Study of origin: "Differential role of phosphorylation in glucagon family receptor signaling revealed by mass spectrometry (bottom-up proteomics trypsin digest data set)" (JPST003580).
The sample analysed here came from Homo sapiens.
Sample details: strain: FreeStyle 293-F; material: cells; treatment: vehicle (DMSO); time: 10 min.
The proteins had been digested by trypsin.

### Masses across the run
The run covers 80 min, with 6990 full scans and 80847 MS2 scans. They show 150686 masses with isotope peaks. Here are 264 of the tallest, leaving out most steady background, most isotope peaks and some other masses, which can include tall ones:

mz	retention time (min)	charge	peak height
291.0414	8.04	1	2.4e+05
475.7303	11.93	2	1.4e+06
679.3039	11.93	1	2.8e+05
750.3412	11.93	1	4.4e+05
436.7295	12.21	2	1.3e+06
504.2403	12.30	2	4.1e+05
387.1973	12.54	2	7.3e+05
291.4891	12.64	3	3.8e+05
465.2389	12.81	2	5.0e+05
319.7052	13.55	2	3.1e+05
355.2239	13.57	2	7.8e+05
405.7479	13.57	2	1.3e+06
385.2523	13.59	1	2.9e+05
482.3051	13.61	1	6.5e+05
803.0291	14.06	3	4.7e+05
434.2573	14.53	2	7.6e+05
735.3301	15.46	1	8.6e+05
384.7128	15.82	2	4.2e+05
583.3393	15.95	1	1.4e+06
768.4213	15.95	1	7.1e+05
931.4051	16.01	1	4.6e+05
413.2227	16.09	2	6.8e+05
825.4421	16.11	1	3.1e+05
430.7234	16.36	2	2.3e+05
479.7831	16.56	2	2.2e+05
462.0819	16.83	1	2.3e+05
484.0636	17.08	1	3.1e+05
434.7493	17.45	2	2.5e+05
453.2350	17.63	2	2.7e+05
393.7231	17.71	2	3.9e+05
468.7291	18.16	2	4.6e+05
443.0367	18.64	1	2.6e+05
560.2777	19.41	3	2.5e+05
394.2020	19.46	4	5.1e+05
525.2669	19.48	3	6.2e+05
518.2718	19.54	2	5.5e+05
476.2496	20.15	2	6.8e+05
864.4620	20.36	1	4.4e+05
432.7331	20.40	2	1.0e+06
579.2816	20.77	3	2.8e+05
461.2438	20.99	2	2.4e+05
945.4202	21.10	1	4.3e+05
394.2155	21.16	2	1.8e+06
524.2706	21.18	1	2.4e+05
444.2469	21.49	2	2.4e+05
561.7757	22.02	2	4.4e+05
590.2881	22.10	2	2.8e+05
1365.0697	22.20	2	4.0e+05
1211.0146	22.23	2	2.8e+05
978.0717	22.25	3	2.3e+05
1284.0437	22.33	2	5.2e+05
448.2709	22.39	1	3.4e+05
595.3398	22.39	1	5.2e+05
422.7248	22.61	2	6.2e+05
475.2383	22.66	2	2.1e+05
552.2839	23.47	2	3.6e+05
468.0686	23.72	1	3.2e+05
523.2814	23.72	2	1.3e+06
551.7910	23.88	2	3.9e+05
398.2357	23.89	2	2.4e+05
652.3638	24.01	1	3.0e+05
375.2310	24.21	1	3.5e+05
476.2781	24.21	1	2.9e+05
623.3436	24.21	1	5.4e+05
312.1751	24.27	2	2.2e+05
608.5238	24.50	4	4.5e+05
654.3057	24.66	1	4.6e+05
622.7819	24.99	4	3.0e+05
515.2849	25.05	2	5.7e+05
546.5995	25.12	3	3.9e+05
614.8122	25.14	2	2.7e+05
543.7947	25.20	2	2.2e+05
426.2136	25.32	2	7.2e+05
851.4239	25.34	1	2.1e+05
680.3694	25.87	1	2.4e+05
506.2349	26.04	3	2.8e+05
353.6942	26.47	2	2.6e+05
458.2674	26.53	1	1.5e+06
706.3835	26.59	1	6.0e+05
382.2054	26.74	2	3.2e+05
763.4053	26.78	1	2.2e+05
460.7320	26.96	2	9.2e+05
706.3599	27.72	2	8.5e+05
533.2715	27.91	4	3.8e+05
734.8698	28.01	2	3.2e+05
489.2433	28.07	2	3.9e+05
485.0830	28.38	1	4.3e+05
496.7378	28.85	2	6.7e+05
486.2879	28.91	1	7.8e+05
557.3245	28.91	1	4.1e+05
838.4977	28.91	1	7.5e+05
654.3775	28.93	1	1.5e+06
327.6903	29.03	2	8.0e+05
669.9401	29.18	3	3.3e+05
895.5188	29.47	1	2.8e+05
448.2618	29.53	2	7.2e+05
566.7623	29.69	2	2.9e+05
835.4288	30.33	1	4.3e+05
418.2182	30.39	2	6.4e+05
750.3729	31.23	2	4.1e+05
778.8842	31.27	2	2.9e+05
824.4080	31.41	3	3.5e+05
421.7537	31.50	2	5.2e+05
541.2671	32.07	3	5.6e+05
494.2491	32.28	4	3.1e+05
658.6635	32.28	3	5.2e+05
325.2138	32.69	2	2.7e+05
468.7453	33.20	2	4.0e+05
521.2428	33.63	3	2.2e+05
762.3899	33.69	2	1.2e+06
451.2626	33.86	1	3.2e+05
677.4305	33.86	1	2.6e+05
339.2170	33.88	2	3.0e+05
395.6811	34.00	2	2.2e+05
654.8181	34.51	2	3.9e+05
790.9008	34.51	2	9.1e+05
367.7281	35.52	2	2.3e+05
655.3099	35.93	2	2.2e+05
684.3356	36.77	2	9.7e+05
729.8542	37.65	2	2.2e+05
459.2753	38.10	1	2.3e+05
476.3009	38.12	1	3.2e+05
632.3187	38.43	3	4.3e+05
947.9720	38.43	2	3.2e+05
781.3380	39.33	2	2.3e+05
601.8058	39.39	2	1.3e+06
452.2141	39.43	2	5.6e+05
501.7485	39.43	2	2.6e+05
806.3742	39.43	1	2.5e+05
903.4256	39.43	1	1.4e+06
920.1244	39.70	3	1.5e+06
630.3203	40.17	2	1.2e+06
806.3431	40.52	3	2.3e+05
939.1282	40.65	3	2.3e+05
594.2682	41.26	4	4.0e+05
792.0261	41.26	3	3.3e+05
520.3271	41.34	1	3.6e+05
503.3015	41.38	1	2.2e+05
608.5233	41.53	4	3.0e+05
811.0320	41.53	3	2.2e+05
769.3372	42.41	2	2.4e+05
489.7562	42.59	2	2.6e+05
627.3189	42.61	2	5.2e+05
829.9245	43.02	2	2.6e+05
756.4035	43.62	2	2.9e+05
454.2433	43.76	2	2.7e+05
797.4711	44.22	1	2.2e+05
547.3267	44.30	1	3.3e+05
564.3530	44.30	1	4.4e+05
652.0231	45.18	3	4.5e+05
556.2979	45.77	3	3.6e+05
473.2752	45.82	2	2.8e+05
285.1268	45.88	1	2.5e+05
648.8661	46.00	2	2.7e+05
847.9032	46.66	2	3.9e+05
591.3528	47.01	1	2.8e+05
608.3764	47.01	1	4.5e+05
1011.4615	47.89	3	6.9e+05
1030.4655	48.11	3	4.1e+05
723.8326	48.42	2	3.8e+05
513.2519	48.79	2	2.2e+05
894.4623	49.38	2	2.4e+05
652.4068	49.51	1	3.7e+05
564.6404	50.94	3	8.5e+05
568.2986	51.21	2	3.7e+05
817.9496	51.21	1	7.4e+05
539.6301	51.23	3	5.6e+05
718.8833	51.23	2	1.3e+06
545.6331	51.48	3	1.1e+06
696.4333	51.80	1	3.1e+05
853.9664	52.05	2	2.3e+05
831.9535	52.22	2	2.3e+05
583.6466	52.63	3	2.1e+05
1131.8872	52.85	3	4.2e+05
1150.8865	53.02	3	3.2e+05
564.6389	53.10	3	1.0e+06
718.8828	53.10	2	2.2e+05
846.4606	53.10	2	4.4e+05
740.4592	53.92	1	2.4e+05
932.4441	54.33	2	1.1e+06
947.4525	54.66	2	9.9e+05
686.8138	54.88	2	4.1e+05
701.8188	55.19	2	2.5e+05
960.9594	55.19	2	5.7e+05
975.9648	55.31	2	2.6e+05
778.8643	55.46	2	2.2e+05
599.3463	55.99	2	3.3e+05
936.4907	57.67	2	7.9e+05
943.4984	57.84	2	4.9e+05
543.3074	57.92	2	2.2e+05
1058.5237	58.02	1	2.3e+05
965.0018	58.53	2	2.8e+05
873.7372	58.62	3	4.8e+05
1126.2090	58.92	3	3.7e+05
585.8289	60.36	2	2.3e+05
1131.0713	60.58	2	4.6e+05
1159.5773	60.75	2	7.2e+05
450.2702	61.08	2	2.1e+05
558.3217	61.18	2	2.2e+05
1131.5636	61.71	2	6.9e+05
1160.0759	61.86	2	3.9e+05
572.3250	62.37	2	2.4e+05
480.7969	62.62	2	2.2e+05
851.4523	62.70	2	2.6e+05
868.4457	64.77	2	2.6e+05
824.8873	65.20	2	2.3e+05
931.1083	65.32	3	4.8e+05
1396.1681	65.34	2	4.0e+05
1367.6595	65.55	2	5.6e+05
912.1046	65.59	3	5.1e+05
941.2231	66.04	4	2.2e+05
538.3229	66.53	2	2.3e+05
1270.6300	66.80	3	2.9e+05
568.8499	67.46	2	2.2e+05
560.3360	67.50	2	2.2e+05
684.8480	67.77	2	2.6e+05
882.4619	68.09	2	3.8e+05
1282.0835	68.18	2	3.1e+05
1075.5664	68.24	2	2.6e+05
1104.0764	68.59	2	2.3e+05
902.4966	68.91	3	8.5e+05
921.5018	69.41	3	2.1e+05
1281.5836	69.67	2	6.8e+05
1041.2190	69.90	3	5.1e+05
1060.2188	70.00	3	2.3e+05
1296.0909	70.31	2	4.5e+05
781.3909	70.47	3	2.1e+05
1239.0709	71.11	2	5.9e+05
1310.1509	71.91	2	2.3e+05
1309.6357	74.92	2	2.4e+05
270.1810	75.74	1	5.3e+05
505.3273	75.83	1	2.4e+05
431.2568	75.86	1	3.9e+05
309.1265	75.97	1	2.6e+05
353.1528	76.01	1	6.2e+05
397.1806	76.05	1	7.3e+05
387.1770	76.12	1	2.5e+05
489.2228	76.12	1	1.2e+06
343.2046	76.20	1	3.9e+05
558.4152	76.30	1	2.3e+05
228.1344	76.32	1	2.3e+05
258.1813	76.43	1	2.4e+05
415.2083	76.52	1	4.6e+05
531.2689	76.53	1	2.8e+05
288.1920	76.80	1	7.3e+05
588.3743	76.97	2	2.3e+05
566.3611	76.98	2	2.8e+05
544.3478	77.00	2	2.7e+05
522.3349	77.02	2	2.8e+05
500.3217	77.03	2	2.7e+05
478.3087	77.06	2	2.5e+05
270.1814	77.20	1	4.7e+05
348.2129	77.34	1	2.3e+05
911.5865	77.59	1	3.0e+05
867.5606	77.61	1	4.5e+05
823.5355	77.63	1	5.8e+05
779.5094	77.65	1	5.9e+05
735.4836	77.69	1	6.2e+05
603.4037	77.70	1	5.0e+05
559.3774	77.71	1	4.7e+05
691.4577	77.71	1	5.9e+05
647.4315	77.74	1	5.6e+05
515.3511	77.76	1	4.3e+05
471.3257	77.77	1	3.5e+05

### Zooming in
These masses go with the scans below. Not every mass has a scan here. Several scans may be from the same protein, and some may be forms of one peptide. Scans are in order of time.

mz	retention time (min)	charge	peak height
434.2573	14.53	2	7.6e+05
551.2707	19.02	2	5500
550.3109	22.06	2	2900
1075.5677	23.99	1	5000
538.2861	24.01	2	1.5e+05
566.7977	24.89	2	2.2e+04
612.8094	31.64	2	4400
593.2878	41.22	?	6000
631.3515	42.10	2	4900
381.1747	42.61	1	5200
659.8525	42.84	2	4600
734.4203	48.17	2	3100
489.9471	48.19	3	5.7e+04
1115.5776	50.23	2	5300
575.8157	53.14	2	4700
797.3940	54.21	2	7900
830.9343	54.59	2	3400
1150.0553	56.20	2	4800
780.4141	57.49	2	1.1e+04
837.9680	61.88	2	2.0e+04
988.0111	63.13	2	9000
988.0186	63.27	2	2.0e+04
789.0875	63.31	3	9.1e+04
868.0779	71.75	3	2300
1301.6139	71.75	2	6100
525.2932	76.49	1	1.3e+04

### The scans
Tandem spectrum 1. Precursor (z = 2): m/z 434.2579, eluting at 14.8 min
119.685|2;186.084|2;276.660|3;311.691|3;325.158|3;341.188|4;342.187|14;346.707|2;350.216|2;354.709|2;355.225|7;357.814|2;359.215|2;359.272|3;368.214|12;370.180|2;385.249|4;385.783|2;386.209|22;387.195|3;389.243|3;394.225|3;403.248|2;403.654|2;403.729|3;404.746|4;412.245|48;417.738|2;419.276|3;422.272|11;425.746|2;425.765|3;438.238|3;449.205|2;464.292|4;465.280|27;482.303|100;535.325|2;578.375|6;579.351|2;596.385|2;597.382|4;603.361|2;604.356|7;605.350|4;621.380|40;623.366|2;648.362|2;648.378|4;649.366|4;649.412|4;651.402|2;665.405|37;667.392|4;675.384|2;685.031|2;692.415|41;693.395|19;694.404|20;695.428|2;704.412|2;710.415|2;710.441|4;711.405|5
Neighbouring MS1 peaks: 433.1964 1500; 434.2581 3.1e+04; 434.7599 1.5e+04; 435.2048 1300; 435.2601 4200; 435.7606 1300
Fragment annotation:
y6-NH3++: 346.71
y6++: 355.23
y3: 385.25
b3: 386.21
precursor-NH3++: 425.75
y4-H2O: 464.29
y4-NH3: 465.28
y4: 482.30
y5-NH3: 621.38
a6: 665.41
b6-H2O: 675.38
y6-NH3: 692.42
b6: 693.40
Sequences that fit:
#1 (cam)-TARPPLR (0.45)

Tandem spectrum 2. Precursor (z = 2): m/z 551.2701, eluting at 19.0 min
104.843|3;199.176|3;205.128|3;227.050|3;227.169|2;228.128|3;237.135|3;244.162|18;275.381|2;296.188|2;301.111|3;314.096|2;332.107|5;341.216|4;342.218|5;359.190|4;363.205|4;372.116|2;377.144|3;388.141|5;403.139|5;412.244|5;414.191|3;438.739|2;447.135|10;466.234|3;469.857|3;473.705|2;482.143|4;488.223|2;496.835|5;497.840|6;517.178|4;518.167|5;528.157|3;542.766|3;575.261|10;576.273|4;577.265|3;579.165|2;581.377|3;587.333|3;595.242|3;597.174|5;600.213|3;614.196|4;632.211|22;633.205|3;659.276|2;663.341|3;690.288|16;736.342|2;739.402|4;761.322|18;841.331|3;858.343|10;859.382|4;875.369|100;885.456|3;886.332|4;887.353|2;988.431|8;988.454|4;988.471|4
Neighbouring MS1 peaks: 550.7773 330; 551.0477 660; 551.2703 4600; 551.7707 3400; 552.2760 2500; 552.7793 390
Fragment annotation:
a2: 199.18
y2: 244.16
internal NAD: 301.11
internal DSE-H2O: 314.10
internal DSE: 332.11
b3: 341.22
y3: 359.19
internal NADS: 388.14
b4: 412.24
internal DSED: 447.14
y4: 488.22
precursor-NH3++: 542.77
y5: 575.26
y6: 690.29
y7: 761.32
y8-NH3: 858.34
y8: 875.37
y9: 988.45
Sequences that fit:
#1 IINADSEDPK (0.99)

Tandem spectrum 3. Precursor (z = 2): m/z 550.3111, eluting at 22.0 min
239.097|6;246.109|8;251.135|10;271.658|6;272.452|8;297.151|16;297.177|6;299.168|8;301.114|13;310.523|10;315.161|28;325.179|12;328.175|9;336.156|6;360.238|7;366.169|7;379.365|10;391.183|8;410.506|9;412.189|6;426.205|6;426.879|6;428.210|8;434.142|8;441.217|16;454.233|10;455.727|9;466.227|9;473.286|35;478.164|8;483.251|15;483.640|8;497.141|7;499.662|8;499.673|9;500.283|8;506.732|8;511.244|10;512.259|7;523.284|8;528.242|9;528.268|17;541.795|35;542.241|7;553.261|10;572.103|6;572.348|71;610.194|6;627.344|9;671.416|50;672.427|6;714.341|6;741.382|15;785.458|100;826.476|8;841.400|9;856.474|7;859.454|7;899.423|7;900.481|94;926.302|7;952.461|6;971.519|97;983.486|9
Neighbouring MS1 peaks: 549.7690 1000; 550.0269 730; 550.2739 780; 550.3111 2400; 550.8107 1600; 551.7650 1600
Fragment annotation:
b3-H2O: 297.15
internal NIA: 299.17
internal ADN: 301.11
b3: 315.16
internal DNVV: 428.21
y4: 473.29
a5: 500.28
b5-NH3: 511.24
b5: 528.27
precursor-NH3++: 541.80
y5: 572.35
b6: 627.34
y6: 671.42
b7: 741.38
y7: 785.46
y8: 900.48
y9: 971.52
Sequences that fit:
#1 KADNVVNIAR (0.99)

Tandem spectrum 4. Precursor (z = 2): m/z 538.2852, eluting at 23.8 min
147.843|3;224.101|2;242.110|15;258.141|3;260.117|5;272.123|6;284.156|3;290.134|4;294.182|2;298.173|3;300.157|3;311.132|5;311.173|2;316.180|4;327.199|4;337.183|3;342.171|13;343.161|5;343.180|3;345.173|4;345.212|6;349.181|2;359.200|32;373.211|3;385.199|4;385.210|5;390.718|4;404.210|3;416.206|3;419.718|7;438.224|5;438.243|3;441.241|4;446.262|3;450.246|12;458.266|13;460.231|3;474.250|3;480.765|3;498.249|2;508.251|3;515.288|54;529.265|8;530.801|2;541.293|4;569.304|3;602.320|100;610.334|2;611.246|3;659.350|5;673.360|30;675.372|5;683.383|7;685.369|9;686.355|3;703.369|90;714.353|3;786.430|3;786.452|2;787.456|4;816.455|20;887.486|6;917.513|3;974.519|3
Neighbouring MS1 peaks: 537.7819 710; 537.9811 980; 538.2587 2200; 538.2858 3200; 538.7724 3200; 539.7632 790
Fragment annotation:
b3-H2O: 272.12
internal VPS: 284.16
b3: 290.13
y7++: 337.18
y3-NH3: 342.17
y3: 359.20
b4-H2O: 385.21
y4-NH3: 441.24
y4: 458.27
b5: 474.25
y5: 515.29
y6: 602.32
y7: 673.36
y8: 786.45
y9: 887.49
y10: 974.52
Sequences that fit:
#1 TSTLASGVPSR (0.99)

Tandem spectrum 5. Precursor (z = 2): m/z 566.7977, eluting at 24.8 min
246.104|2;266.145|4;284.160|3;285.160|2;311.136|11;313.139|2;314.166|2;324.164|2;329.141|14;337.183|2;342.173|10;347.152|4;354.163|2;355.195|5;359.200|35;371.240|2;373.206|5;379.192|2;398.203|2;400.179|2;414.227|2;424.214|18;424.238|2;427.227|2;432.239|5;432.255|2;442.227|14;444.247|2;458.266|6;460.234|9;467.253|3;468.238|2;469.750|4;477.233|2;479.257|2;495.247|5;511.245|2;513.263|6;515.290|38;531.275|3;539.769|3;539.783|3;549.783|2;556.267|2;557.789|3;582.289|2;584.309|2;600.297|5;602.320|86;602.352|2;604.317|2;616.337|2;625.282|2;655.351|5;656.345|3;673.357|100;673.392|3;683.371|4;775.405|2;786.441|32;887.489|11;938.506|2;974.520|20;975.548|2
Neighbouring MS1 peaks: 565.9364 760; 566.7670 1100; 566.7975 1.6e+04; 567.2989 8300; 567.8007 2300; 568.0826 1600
Against scan 4, this peptide measures about 57.02 Da heavier. The peaks in common include that scan's y4, y5, y6, y7, y7++, y8, y9 and y10. Shifted by that mass: that scan's b3 to 347.15, b5 to 531.28.
Fragment annotation:
b2: 246.10
internal VPS: 284.16
b3-H2O: 329.14
y7++: 337.18
y3-NH3: 342.17
b3: 347.15
y3: 359.20
internal STLA: 373.21
a4: 432.24
b4-H2O: 442.23
y9++: 444.25
y4: 458.27
b4: 460.23
y10-NH3++: 479.26
b5-H2O: 513.26
y5: 515.29
b5: 531.28
precursor-H2O++: 557.79
y6-H2O: 584.31
b6-H2O: 600.30
y6: 602.32
y7-H2O: 655.35
y7: 673.36
y8: 786.44
y9: 887.49
y10: 974.52
Sequences that fit:
#1 (cam)-TSTLASGVPSR (0.85)

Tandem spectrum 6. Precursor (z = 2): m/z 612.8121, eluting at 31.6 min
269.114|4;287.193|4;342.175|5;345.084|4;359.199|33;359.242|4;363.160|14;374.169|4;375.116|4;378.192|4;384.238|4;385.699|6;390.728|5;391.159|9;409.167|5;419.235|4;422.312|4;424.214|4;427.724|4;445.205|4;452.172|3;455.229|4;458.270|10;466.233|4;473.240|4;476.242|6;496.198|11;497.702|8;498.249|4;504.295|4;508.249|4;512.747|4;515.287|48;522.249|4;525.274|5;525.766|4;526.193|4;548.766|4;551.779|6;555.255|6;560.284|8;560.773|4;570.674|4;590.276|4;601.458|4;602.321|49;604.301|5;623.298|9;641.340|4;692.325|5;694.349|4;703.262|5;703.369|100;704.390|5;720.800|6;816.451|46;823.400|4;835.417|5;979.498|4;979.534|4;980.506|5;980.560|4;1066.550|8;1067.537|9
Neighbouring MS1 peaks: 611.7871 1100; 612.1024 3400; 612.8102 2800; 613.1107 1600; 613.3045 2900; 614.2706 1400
Fragment annotation: none made
Sequences that fit: not identified

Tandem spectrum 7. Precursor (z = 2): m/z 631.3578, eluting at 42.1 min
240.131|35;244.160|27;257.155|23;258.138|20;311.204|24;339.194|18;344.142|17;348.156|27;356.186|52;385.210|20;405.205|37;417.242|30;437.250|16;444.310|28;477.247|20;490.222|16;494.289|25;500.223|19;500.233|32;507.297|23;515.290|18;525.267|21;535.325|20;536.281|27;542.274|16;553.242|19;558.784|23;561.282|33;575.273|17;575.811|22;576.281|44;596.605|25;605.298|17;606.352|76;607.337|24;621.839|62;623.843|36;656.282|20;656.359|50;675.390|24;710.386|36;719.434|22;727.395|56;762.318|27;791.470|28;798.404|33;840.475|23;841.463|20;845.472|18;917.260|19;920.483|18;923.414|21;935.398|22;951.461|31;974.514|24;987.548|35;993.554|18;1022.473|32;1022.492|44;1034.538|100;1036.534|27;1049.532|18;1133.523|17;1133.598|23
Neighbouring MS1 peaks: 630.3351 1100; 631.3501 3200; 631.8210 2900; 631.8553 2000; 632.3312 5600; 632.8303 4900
Fragment annotation:
internal VDE: 344.14
y3-NH3: 405.21
b9++: 494.29
b5-H2O: 525.27
y4: 535.33
y5: 606.35
b6: 656.36
b7-NH3: 710.39
y6: 719.43
b7: 727.40
b8: 840.48
b9: 987.55
y9: 1034.54
y10: 1133.60
Sequences that fit:
#1 KVDEAIALFQK (0.99)

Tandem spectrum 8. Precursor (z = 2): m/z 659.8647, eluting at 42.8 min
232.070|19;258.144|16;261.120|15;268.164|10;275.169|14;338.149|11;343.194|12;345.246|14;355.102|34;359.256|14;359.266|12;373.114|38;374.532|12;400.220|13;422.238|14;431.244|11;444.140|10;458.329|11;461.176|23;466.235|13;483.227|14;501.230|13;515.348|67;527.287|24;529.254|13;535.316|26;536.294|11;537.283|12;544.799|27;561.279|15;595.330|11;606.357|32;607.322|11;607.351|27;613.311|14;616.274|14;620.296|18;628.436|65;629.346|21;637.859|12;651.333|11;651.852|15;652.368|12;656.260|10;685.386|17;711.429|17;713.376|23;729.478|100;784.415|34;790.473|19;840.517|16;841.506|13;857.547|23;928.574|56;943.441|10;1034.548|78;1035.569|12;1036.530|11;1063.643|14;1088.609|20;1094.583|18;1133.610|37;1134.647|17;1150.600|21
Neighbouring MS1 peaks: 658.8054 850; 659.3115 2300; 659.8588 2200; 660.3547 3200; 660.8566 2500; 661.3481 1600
Relative to scan 7, this peptide measures about 57.01 Da heavier. Recurring here: scan 7's y4, y5, y9 and y10. Moved by the same mass: scan 7's b6 to 713.38, b7 to 784.42.
Fragment annotation:
y2-NH3: 258.14
b2-NH3: 268.16
y2: 275.17
b3: 400.22
y3: 422.24
b4: 529.25
y4: 535.32
y5: 606.36
a6: 685.39
b6: 713.38
b7: 784.42
y7: 790.47
y9: 1034.55
y10: 1133.61
Sequences that fit:
#1 (cam)-KVDEAIALFQK (0.85)

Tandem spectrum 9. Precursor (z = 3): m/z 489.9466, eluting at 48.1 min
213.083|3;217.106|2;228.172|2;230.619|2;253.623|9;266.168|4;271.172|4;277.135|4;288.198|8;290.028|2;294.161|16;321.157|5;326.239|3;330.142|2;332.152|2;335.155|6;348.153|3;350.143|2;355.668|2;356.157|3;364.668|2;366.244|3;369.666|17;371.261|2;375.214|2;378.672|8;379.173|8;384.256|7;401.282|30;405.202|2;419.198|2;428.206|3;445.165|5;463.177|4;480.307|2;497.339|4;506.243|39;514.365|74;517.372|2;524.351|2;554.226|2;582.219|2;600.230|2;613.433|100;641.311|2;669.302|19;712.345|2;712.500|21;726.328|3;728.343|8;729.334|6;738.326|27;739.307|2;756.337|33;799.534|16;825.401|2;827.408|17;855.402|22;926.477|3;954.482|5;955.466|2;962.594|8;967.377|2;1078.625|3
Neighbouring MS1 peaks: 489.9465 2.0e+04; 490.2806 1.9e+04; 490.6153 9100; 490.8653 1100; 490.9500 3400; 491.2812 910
Fragment annotation:
internal PD: 213.08
b4++: 253.62
a2: 266.17
y2-NH3: 271.17
b2-NH3: 277.14
y2: 288.20
b2: 294.16
internal VLL: 326.24
b5++: 335.16
internal HPD: 350.14
b6-H2O++: 369.67
b6++: 378.67
y3-NH3: 384.26
y3: 401.28
b7-H2O++: 419.20
b7++: 428.21
internal PDYS: 463.18
y4-NH3: 497.34
b4: 506.24
y4: 514.37
y5: 613.43
a5: 641.31
b5: 669.30
y6: 712.50
a6: 728.34
b6-H2O: 738.33
b6-NH3: 739.31
b6: 756.34
y7: 799.53
a7: 827.41
b7: 855.40
a8: 926.48
b8: 954.48
y8: 962.59
Sequences that fit:
#1 RHPDYSVVLLLR (0.99)

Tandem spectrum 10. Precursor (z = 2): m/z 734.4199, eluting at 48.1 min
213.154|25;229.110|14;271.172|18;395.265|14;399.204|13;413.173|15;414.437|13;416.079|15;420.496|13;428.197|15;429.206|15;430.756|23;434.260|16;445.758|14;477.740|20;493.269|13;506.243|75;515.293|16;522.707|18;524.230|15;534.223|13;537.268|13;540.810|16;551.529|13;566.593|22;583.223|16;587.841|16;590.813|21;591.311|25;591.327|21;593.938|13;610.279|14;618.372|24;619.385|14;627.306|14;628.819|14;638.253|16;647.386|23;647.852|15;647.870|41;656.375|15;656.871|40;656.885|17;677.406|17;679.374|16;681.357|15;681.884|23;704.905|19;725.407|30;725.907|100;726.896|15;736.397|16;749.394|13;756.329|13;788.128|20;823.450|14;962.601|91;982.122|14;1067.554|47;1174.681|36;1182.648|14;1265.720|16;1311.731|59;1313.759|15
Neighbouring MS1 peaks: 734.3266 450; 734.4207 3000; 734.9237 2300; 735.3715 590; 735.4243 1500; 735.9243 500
The same neutral mass as scan 9, in a different charge state and at about the same time. The peaks in common include scan 9's b4, b6 and y8.
Fragment annotation:
y2-NH3: 271.17
b8++: 477.74
b4: 506.24
y10++: 587.84
y11-NH3++: 647.85
y11++: 656.38
precursor-H2O++: 725.41
precursor-NH3++: 725.91
b6: 756.33
y8: 962.60
b9: 1067.55
y10: 1174.68
y11: 1311.73
Sequences that fit:
#1 RHPDYSVVLLLR (0.99)

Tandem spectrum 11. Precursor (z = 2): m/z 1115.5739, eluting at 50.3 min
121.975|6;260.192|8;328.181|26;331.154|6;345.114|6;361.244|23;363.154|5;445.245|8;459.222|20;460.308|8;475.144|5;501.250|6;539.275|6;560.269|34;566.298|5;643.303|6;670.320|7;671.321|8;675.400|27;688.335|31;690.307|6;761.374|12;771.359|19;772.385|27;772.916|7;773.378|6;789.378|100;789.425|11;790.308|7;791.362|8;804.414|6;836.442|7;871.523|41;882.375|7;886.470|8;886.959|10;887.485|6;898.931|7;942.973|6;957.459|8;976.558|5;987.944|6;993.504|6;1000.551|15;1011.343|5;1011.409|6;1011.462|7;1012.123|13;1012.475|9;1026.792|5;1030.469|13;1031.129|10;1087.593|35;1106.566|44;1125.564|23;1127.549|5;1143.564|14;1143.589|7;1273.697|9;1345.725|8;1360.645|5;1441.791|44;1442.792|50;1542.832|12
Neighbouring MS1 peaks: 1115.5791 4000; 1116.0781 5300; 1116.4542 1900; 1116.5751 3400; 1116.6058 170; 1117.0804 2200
Fragment annotation:
y2: 260.19
b3: 328.18
y3: 361.24
internal IVMT: 445.25
b4: 459.22
y4: 460.31
b5: 560.27
b6-H2O: 670.32
y7: 675.40
b6: 688.34
b7-H2O: 771.36
b7: 789.38
y9: 871.52
y18++: 886.47
y19-H2O++: 942.97
b9: 957.46
y10: 1000.55
y11: 1087.59
precursor-H2O++: 1106.57
b11-H2O: 1125.56
b11: 1143.56
y13: 1273.70
y15: 1441.79
y15 M+1: 1442.79
y16: 1542.83
Sequences that fit:
#1 DIVMTQTPASVSEPVGGTVTIK (0.99)

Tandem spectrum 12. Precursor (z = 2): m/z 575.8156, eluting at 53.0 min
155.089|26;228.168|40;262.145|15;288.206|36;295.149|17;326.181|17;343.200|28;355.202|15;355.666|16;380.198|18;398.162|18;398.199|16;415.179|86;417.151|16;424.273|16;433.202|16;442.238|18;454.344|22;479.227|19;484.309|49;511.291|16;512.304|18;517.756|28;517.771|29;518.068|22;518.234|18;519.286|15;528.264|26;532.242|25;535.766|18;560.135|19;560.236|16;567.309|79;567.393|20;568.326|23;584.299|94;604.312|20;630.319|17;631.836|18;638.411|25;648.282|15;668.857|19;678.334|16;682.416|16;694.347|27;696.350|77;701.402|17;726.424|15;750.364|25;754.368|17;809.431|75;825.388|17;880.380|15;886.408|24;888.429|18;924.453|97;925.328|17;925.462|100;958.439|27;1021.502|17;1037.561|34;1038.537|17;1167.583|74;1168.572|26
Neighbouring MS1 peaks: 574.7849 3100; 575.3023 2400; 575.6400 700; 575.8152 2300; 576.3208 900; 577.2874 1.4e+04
Fragment annotation:
internal DIEG: 415.18
y9++: 519.29
y5: 567.31
y6-H2O: 678.33
y6: 696.35
y7: 809.43
y8: 924.45
y8 M+1: 925.46
y9: 1037.56
Sequences that fit:
#1 LLDIEGLYSK (0.99)

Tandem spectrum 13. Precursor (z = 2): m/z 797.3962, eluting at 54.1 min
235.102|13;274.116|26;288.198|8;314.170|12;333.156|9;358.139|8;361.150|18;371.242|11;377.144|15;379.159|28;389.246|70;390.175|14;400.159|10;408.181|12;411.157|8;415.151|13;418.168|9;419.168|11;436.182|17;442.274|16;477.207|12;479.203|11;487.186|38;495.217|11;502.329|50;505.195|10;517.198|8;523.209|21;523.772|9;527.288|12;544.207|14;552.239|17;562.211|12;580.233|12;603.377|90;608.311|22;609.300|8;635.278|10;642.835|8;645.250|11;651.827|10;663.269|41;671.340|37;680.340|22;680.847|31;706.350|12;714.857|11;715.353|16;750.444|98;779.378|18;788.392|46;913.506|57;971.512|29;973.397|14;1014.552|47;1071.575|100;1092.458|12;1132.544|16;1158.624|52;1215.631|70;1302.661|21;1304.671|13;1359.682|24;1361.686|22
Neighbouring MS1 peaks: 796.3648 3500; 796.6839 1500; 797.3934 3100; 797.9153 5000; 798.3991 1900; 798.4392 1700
Fragment annotation:
y3: 371.24
b3: 377.14
y4: 442.27
y10-NH3++: 527.29
precursor-H2O++: 788.39
y9: 971.51
Sequences that fit:
#1 (cam)-FGDFVSDEVVAPVR (0.40)

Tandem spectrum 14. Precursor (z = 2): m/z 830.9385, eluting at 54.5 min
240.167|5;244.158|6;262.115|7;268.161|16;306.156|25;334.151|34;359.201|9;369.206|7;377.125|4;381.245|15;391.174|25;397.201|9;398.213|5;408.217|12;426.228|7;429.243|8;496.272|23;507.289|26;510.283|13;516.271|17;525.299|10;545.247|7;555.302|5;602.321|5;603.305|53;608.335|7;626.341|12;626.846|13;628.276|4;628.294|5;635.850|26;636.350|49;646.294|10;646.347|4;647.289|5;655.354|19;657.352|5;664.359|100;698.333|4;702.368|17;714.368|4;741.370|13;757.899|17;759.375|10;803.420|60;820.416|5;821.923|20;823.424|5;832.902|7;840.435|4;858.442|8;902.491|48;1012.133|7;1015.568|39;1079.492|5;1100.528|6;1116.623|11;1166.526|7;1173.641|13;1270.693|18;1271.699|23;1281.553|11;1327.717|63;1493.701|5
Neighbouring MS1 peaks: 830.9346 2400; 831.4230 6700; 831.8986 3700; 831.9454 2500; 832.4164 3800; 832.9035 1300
Fragment annotation:
b6-H2O: 628.29
b6: 646.29
y12++: 702.37
b7-H2O: 741.37
y13-NH3++: 757.90
b7: 759.38
y6: 803.42
precursor-H2O++: 821.92
b8-H2O: 840.44
b8: 858.44
y7: 902.49
y8: 1015.57
y10: 1173.64
Sequences that fit:
#1 EKTEASLVWFTPPR (0.65)

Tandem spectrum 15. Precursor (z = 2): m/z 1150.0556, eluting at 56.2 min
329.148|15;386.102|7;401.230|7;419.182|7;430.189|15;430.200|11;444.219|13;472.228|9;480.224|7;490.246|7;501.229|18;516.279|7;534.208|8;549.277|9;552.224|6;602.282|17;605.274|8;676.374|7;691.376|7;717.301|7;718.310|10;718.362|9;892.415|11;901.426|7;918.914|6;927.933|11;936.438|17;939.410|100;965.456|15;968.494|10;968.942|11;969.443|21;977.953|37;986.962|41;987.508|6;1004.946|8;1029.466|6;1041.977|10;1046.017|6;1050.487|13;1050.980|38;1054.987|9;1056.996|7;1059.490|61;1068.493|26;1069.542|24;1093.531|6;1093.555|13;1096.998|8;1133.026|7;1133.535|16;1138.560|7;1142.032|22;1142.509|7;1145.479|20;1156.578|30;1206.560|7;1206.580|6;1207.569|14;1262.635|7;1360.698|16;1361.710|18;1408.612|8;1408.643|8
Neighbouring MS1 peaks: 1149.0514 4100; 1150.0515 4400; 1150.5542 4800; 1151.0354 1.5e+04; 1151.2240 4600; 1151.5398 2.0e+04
Fragment annotation:
y4: 444.22
b6: 691.38
y18++: 927.93
y9: 939.41
y21++: 1093.53
b10: 1093.56
y12: 1206.58
b13: 1360.70
b13 M+1: 1361.71
y14: 1408.64
Sequences that fit:
#1 IPAYFVTVSDPAVPPGEDPDGR (0.90)

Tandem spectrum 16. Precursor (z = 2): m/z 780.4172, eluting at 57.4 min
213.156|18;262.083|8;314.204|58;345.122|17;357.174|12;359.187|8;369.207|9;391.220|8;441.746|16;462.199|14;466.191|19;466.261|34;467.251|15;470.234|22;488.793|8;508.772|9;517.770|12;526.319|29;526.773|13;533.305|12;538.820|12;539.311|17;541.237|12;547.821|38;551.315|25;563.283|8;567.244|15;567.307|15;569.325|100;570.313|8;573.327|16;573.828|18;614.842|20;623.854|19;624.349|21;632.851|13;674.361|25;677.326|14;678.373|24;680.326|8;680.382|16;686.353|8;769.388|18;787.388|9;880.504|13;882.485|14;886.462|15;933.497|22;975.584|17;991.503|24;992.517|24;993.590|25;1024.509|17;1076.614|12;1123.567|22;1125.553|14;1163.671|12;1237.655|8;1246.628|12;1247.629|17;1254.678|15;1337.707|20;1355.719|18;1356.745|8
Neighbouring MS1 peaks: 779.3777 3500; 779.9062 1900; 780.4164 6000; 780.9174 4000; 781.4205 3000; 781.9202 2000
Fragment annotation:
b2: 213.16
b3: 314.20
internal TC(cam)TV: 462.20
y4: 466.19
internal PTPGL: 466.26
y5: 567.24
internal PTPGLT: 567.31
y6: 680.33
b9: 880.50
b10-H2O: 975.58
b10: 993.59
b11-H2O: 1076.61
y12: 1246.63
y12 M+1: 1247.63
b12: 1254.68
b13-H2O: 1337.71
b13: 1355.72
Sequences that fit:
#1 LVTPTPGLTLTC(cam)TVS (0.55)
#2 LVTPTGPLTLTC(cam)TVS (0.45)

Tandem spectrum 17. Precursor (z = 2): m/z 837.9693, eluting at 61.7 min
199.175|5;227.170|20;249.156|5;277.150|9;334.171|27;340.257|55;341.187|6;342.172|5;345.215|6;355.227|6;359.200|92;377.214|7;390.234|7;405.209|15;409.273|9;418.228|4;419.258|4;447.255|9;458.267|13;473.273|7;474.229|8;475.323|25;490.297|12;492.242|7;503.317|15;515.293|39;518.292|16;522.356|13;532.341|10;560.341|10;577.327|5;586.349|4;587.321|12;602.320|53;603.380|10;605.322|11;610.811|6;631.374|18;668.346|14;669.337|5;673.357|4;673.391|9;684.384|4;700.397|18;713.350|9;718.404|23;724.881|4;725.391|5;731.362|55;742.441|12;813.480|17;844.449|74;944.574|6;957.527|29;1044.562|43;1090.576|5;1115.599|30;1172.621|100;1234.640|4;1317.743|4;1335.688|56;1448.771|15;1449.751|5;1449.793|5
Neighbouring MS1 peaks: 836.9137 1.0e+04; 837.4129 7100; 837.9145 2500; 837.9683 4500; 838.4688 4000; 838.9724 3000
Fragment annotation:
y4-NH3: 473.27
y4: 490.30
y5: 603.38
y7-H2O: 813.48
b8: 844.45
Sequences that fit:
#1 SAKITVN(deam)EVELLVMK (0.25)
#2 SAKITVNEVELLVMK via the M+1 peak (0.05)

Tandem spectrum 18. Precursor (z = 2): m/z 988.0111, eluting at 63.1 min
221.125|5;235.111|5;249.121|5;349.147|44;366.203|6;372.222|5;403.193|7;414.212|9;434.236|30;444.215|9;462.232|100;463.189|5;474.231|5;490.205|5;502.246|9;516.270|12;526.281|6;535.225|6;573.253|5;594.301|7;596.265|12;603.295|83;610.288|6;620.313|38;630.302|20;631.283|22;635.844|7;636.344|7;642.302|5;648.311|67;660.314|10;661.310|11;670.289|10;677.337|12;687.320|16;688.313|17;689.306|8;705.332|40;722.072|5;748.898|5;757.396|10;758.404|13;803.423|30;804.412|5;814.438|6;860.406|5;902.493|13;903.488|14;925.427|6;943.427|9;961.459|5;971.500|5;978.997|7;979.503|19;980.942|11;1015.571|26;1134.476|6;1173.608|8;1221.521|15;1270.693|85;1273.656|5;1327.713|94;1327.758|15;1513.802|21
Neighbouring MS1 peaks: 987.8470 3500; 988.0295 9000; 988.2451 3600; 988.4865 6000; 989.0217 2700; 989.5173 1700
Fragment annotation:
b4: 444.22
y6: 803.42
y7: 902.49
y7 M+1: 903.49
b9-NH3: 943.43
precursor-H2O++: 979.00
precursor-NH3++: 979.50
y8: 1015.57
y13-H2O: 1513.80
Sequences that fit:
#1 (cam)-SIGEKTEASLVWFTPPR (0.35)

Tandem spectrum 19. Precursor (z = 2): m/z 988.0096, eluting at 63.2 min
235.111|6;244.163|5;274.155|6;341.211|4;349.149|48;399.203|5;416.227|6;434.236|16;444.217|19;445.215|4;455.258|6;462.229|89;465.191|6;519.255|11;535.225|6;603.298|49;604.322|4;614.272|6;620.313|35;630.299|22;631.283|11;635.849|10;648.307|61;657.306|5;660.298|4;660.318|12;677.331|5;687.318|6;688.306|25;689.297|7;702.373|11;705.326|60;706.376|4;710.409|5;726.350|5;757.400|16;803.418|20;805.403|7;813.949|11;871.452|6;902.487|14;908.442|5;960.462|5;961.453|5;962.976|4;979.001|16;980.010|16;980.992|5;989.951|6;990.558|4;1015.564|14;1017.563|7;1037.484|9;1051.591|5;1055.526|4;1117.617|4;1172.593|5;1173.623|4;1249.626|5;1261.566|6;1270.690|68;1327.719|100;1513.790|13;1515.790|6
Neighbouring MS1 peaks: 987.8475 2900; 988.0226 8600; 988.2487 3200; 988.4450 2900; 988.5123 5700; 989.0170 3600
Fragment annotation: none made
Sequences that fit: unidentified

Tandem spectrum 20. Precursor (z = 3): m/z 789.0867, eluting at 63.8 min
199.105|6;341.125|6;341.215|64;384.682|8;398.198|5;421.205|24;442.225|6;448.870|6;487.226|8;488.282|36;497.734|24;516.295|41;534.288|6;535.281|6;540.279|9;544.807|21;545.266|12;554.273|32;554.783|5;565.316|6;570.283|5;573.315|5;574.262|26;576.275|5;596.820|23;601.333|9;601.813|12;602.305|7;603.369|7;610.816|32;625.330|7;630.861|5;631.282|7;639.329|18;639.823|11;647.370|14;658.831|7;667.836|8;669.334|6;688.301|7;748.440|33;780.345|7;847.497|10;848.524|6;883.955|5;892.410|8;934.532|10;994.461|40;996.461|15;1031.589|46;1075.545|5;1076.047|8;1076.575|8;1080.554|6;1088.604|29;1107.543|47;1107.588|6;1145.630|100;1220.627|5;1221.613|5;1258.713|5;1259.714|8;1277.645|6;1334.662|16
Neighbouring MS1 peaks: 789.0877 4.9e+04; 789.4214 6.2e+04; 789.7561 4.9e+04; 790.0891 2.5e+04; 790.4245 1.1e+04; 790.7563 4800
Fragment annotation: none made
Sequences that fit: no peptide assigned

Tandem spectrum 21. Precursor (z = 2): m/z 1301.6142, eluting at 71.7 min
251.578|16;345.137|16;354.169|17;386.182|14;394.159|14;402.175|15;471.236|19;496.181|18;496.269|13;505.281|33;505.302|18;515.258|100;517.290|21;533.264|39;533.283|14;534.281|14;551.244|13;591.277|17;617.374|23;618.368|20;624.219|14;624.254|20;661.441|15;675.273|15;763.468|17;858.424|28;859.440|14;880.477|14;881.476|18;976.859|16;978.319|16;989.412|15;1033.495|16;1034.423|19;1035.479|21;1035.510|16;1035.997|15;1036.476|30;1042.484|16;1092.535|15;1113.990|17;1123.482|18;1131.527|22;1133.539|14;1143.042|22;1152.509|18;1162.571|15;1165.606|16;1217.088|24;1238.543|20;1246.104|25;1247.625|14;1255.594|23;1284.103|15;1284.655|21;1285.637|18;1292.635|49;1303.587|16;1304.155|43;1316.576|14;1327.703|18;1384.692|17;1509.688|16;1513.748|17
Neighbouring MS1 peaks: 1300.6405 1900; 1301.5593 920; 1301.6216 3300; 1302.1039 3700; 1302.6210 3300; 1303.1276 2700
Fragment annotation:
b4-H2O: 402.18
b5-H2O: 515.26
y4: 517.29
b5: 533.26
b8: 858.42
y7: 880.48
y17++: 1035.48
y19-H2O++: 1133.54
y11: 1384.69
Sequences that fit:
#1 GNFTLPEVAEC(cam)FDEITYVELQK (0.60)

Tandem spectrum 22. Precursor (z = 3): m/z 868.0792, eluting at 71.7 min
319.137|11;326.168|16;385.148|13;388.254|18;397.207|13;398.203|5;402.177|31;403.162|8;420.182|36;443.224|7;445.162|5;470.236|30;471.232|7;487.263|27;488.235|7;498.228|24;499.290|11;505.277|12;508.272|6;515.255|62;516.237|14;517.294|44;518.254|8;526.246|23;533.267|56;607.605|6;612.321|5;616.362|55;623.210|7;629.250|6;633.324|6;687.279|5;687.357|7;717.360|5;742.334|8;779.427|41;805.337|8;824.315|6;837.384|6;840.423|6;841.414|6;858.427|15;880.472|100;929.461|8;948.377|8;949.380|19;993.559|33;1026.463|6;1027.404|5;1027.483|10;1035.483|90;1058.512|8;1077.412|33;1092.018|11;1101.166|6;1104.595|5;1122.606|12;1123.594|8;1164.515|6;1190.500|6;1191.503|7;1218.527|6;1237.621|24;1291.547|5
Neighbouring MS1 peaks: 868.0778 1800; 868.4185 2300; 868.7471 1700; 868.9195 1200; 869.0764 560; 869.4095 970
Fragment annotation:
b3: 319.14
internal PEV: 326.17
y3: 388.25
internal PEVA: 397.21
b4-H2O: 402.18
b4-NH3: 403.16
b4: 420.18
y4-H2O: 499.29
b5-H2O: 515.26
b5-NH3: 516.24
y4: 517.29
internal PEVAE: 526.25
b5: 533.27
b6-H2O: 612.32
y5: 616.36
b7-NH3: 742.33
y6: 779.43
y13++: 837.38
b8-H2O: 840.42
b8-NH3: 841.41
b8: 858.43
y7: 880.47
b9: 929.46
y8: 993.56
y17-H2O++: 1026.46
y17++: 1035.48
b10: 1058.51
y18++: 1092.02
y9-H2O: 1104.60
y9: 1122.61
b11: 1218.53
y10: 1237.62
Sequences that fit:
#1 GNFTLPEVAEC(cam)FDEITYVELQK (0.99)

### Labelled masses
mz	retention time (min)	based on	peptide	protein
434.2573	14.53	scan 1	(cam)-TARPPLR (only a guess)	-
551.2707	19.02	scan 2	IINADSEDPK	PSMC2
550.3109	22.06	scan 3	KADNVVNIAR	NUP205
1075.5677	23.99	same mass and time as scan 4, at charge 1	TSTLASGVPSR	-
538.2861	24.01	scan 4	TSTLASGVPSR	-
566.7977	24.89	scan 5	(cam)-TSTLASGVPSR	-
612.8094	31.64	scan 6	unlabelled	-
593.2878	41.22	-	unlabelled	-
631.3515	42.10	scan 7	KVDEAIALFQK	VARS1
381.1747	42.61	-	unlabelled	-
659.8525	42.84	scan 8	(cam)-KVDEAIALFQK	VARS1
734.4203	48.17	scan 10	RHPDYSVVLLLR	ALB
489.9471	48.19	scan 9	RHPDYSVVLLLR	ALB
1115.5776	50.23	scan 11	DIVMTQTPASVSEPVGGTVTIK	-
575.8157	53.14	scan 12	LLDIEGLYSK	NUP205
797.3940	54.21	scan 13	(cam)-FGDFVSDEVVAPVR (only a guess)	BTAF1, if the peptide is right
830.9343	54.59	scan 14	EKTEASLVWFTPPR (uncertain)	POLG2, if the peptide is right
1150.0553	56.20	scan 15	IPAYFVTVSDPAVPPGEDPDGR	VARS1
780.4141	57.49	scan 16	LVTPTPGLTLTC(cam)TVS (uncertain)	-
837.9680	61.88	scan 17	SAKITVN(deam)EVELLVMK (only a guess)	PSMD13, if the peptide is right
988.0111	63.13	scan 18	(cam)-SIGEKTEASLVWFTPPR (only a guess)	POLG2, if the peptide is right
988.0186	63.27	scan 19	unlabelled	-
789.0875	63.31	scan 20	unlabelled	-
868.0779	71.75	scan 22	GNFTLPEVAEC(cam)FDEITYVELQK	HNRNPU
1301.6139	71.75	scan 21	GNFTLPEVAEC(cam)FDEITYVELQK (uncertain)	HNRNPU, if the peptide is right
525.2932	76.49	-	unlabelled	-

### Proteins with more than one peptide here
- Scans 3 and 12: 2 peptides of Nuclear pore complex protein Nup205 (NUP205, Q92621). These scans cover residues 892-901 and 1979-1988 of its 2012 residues.
- Scans 7, 8 and 15: 2 peptides of Valine--tRNA ligase (VARS1, P26640). These scans cover residues 731-752 and 1252-1262 of its 1264 residues.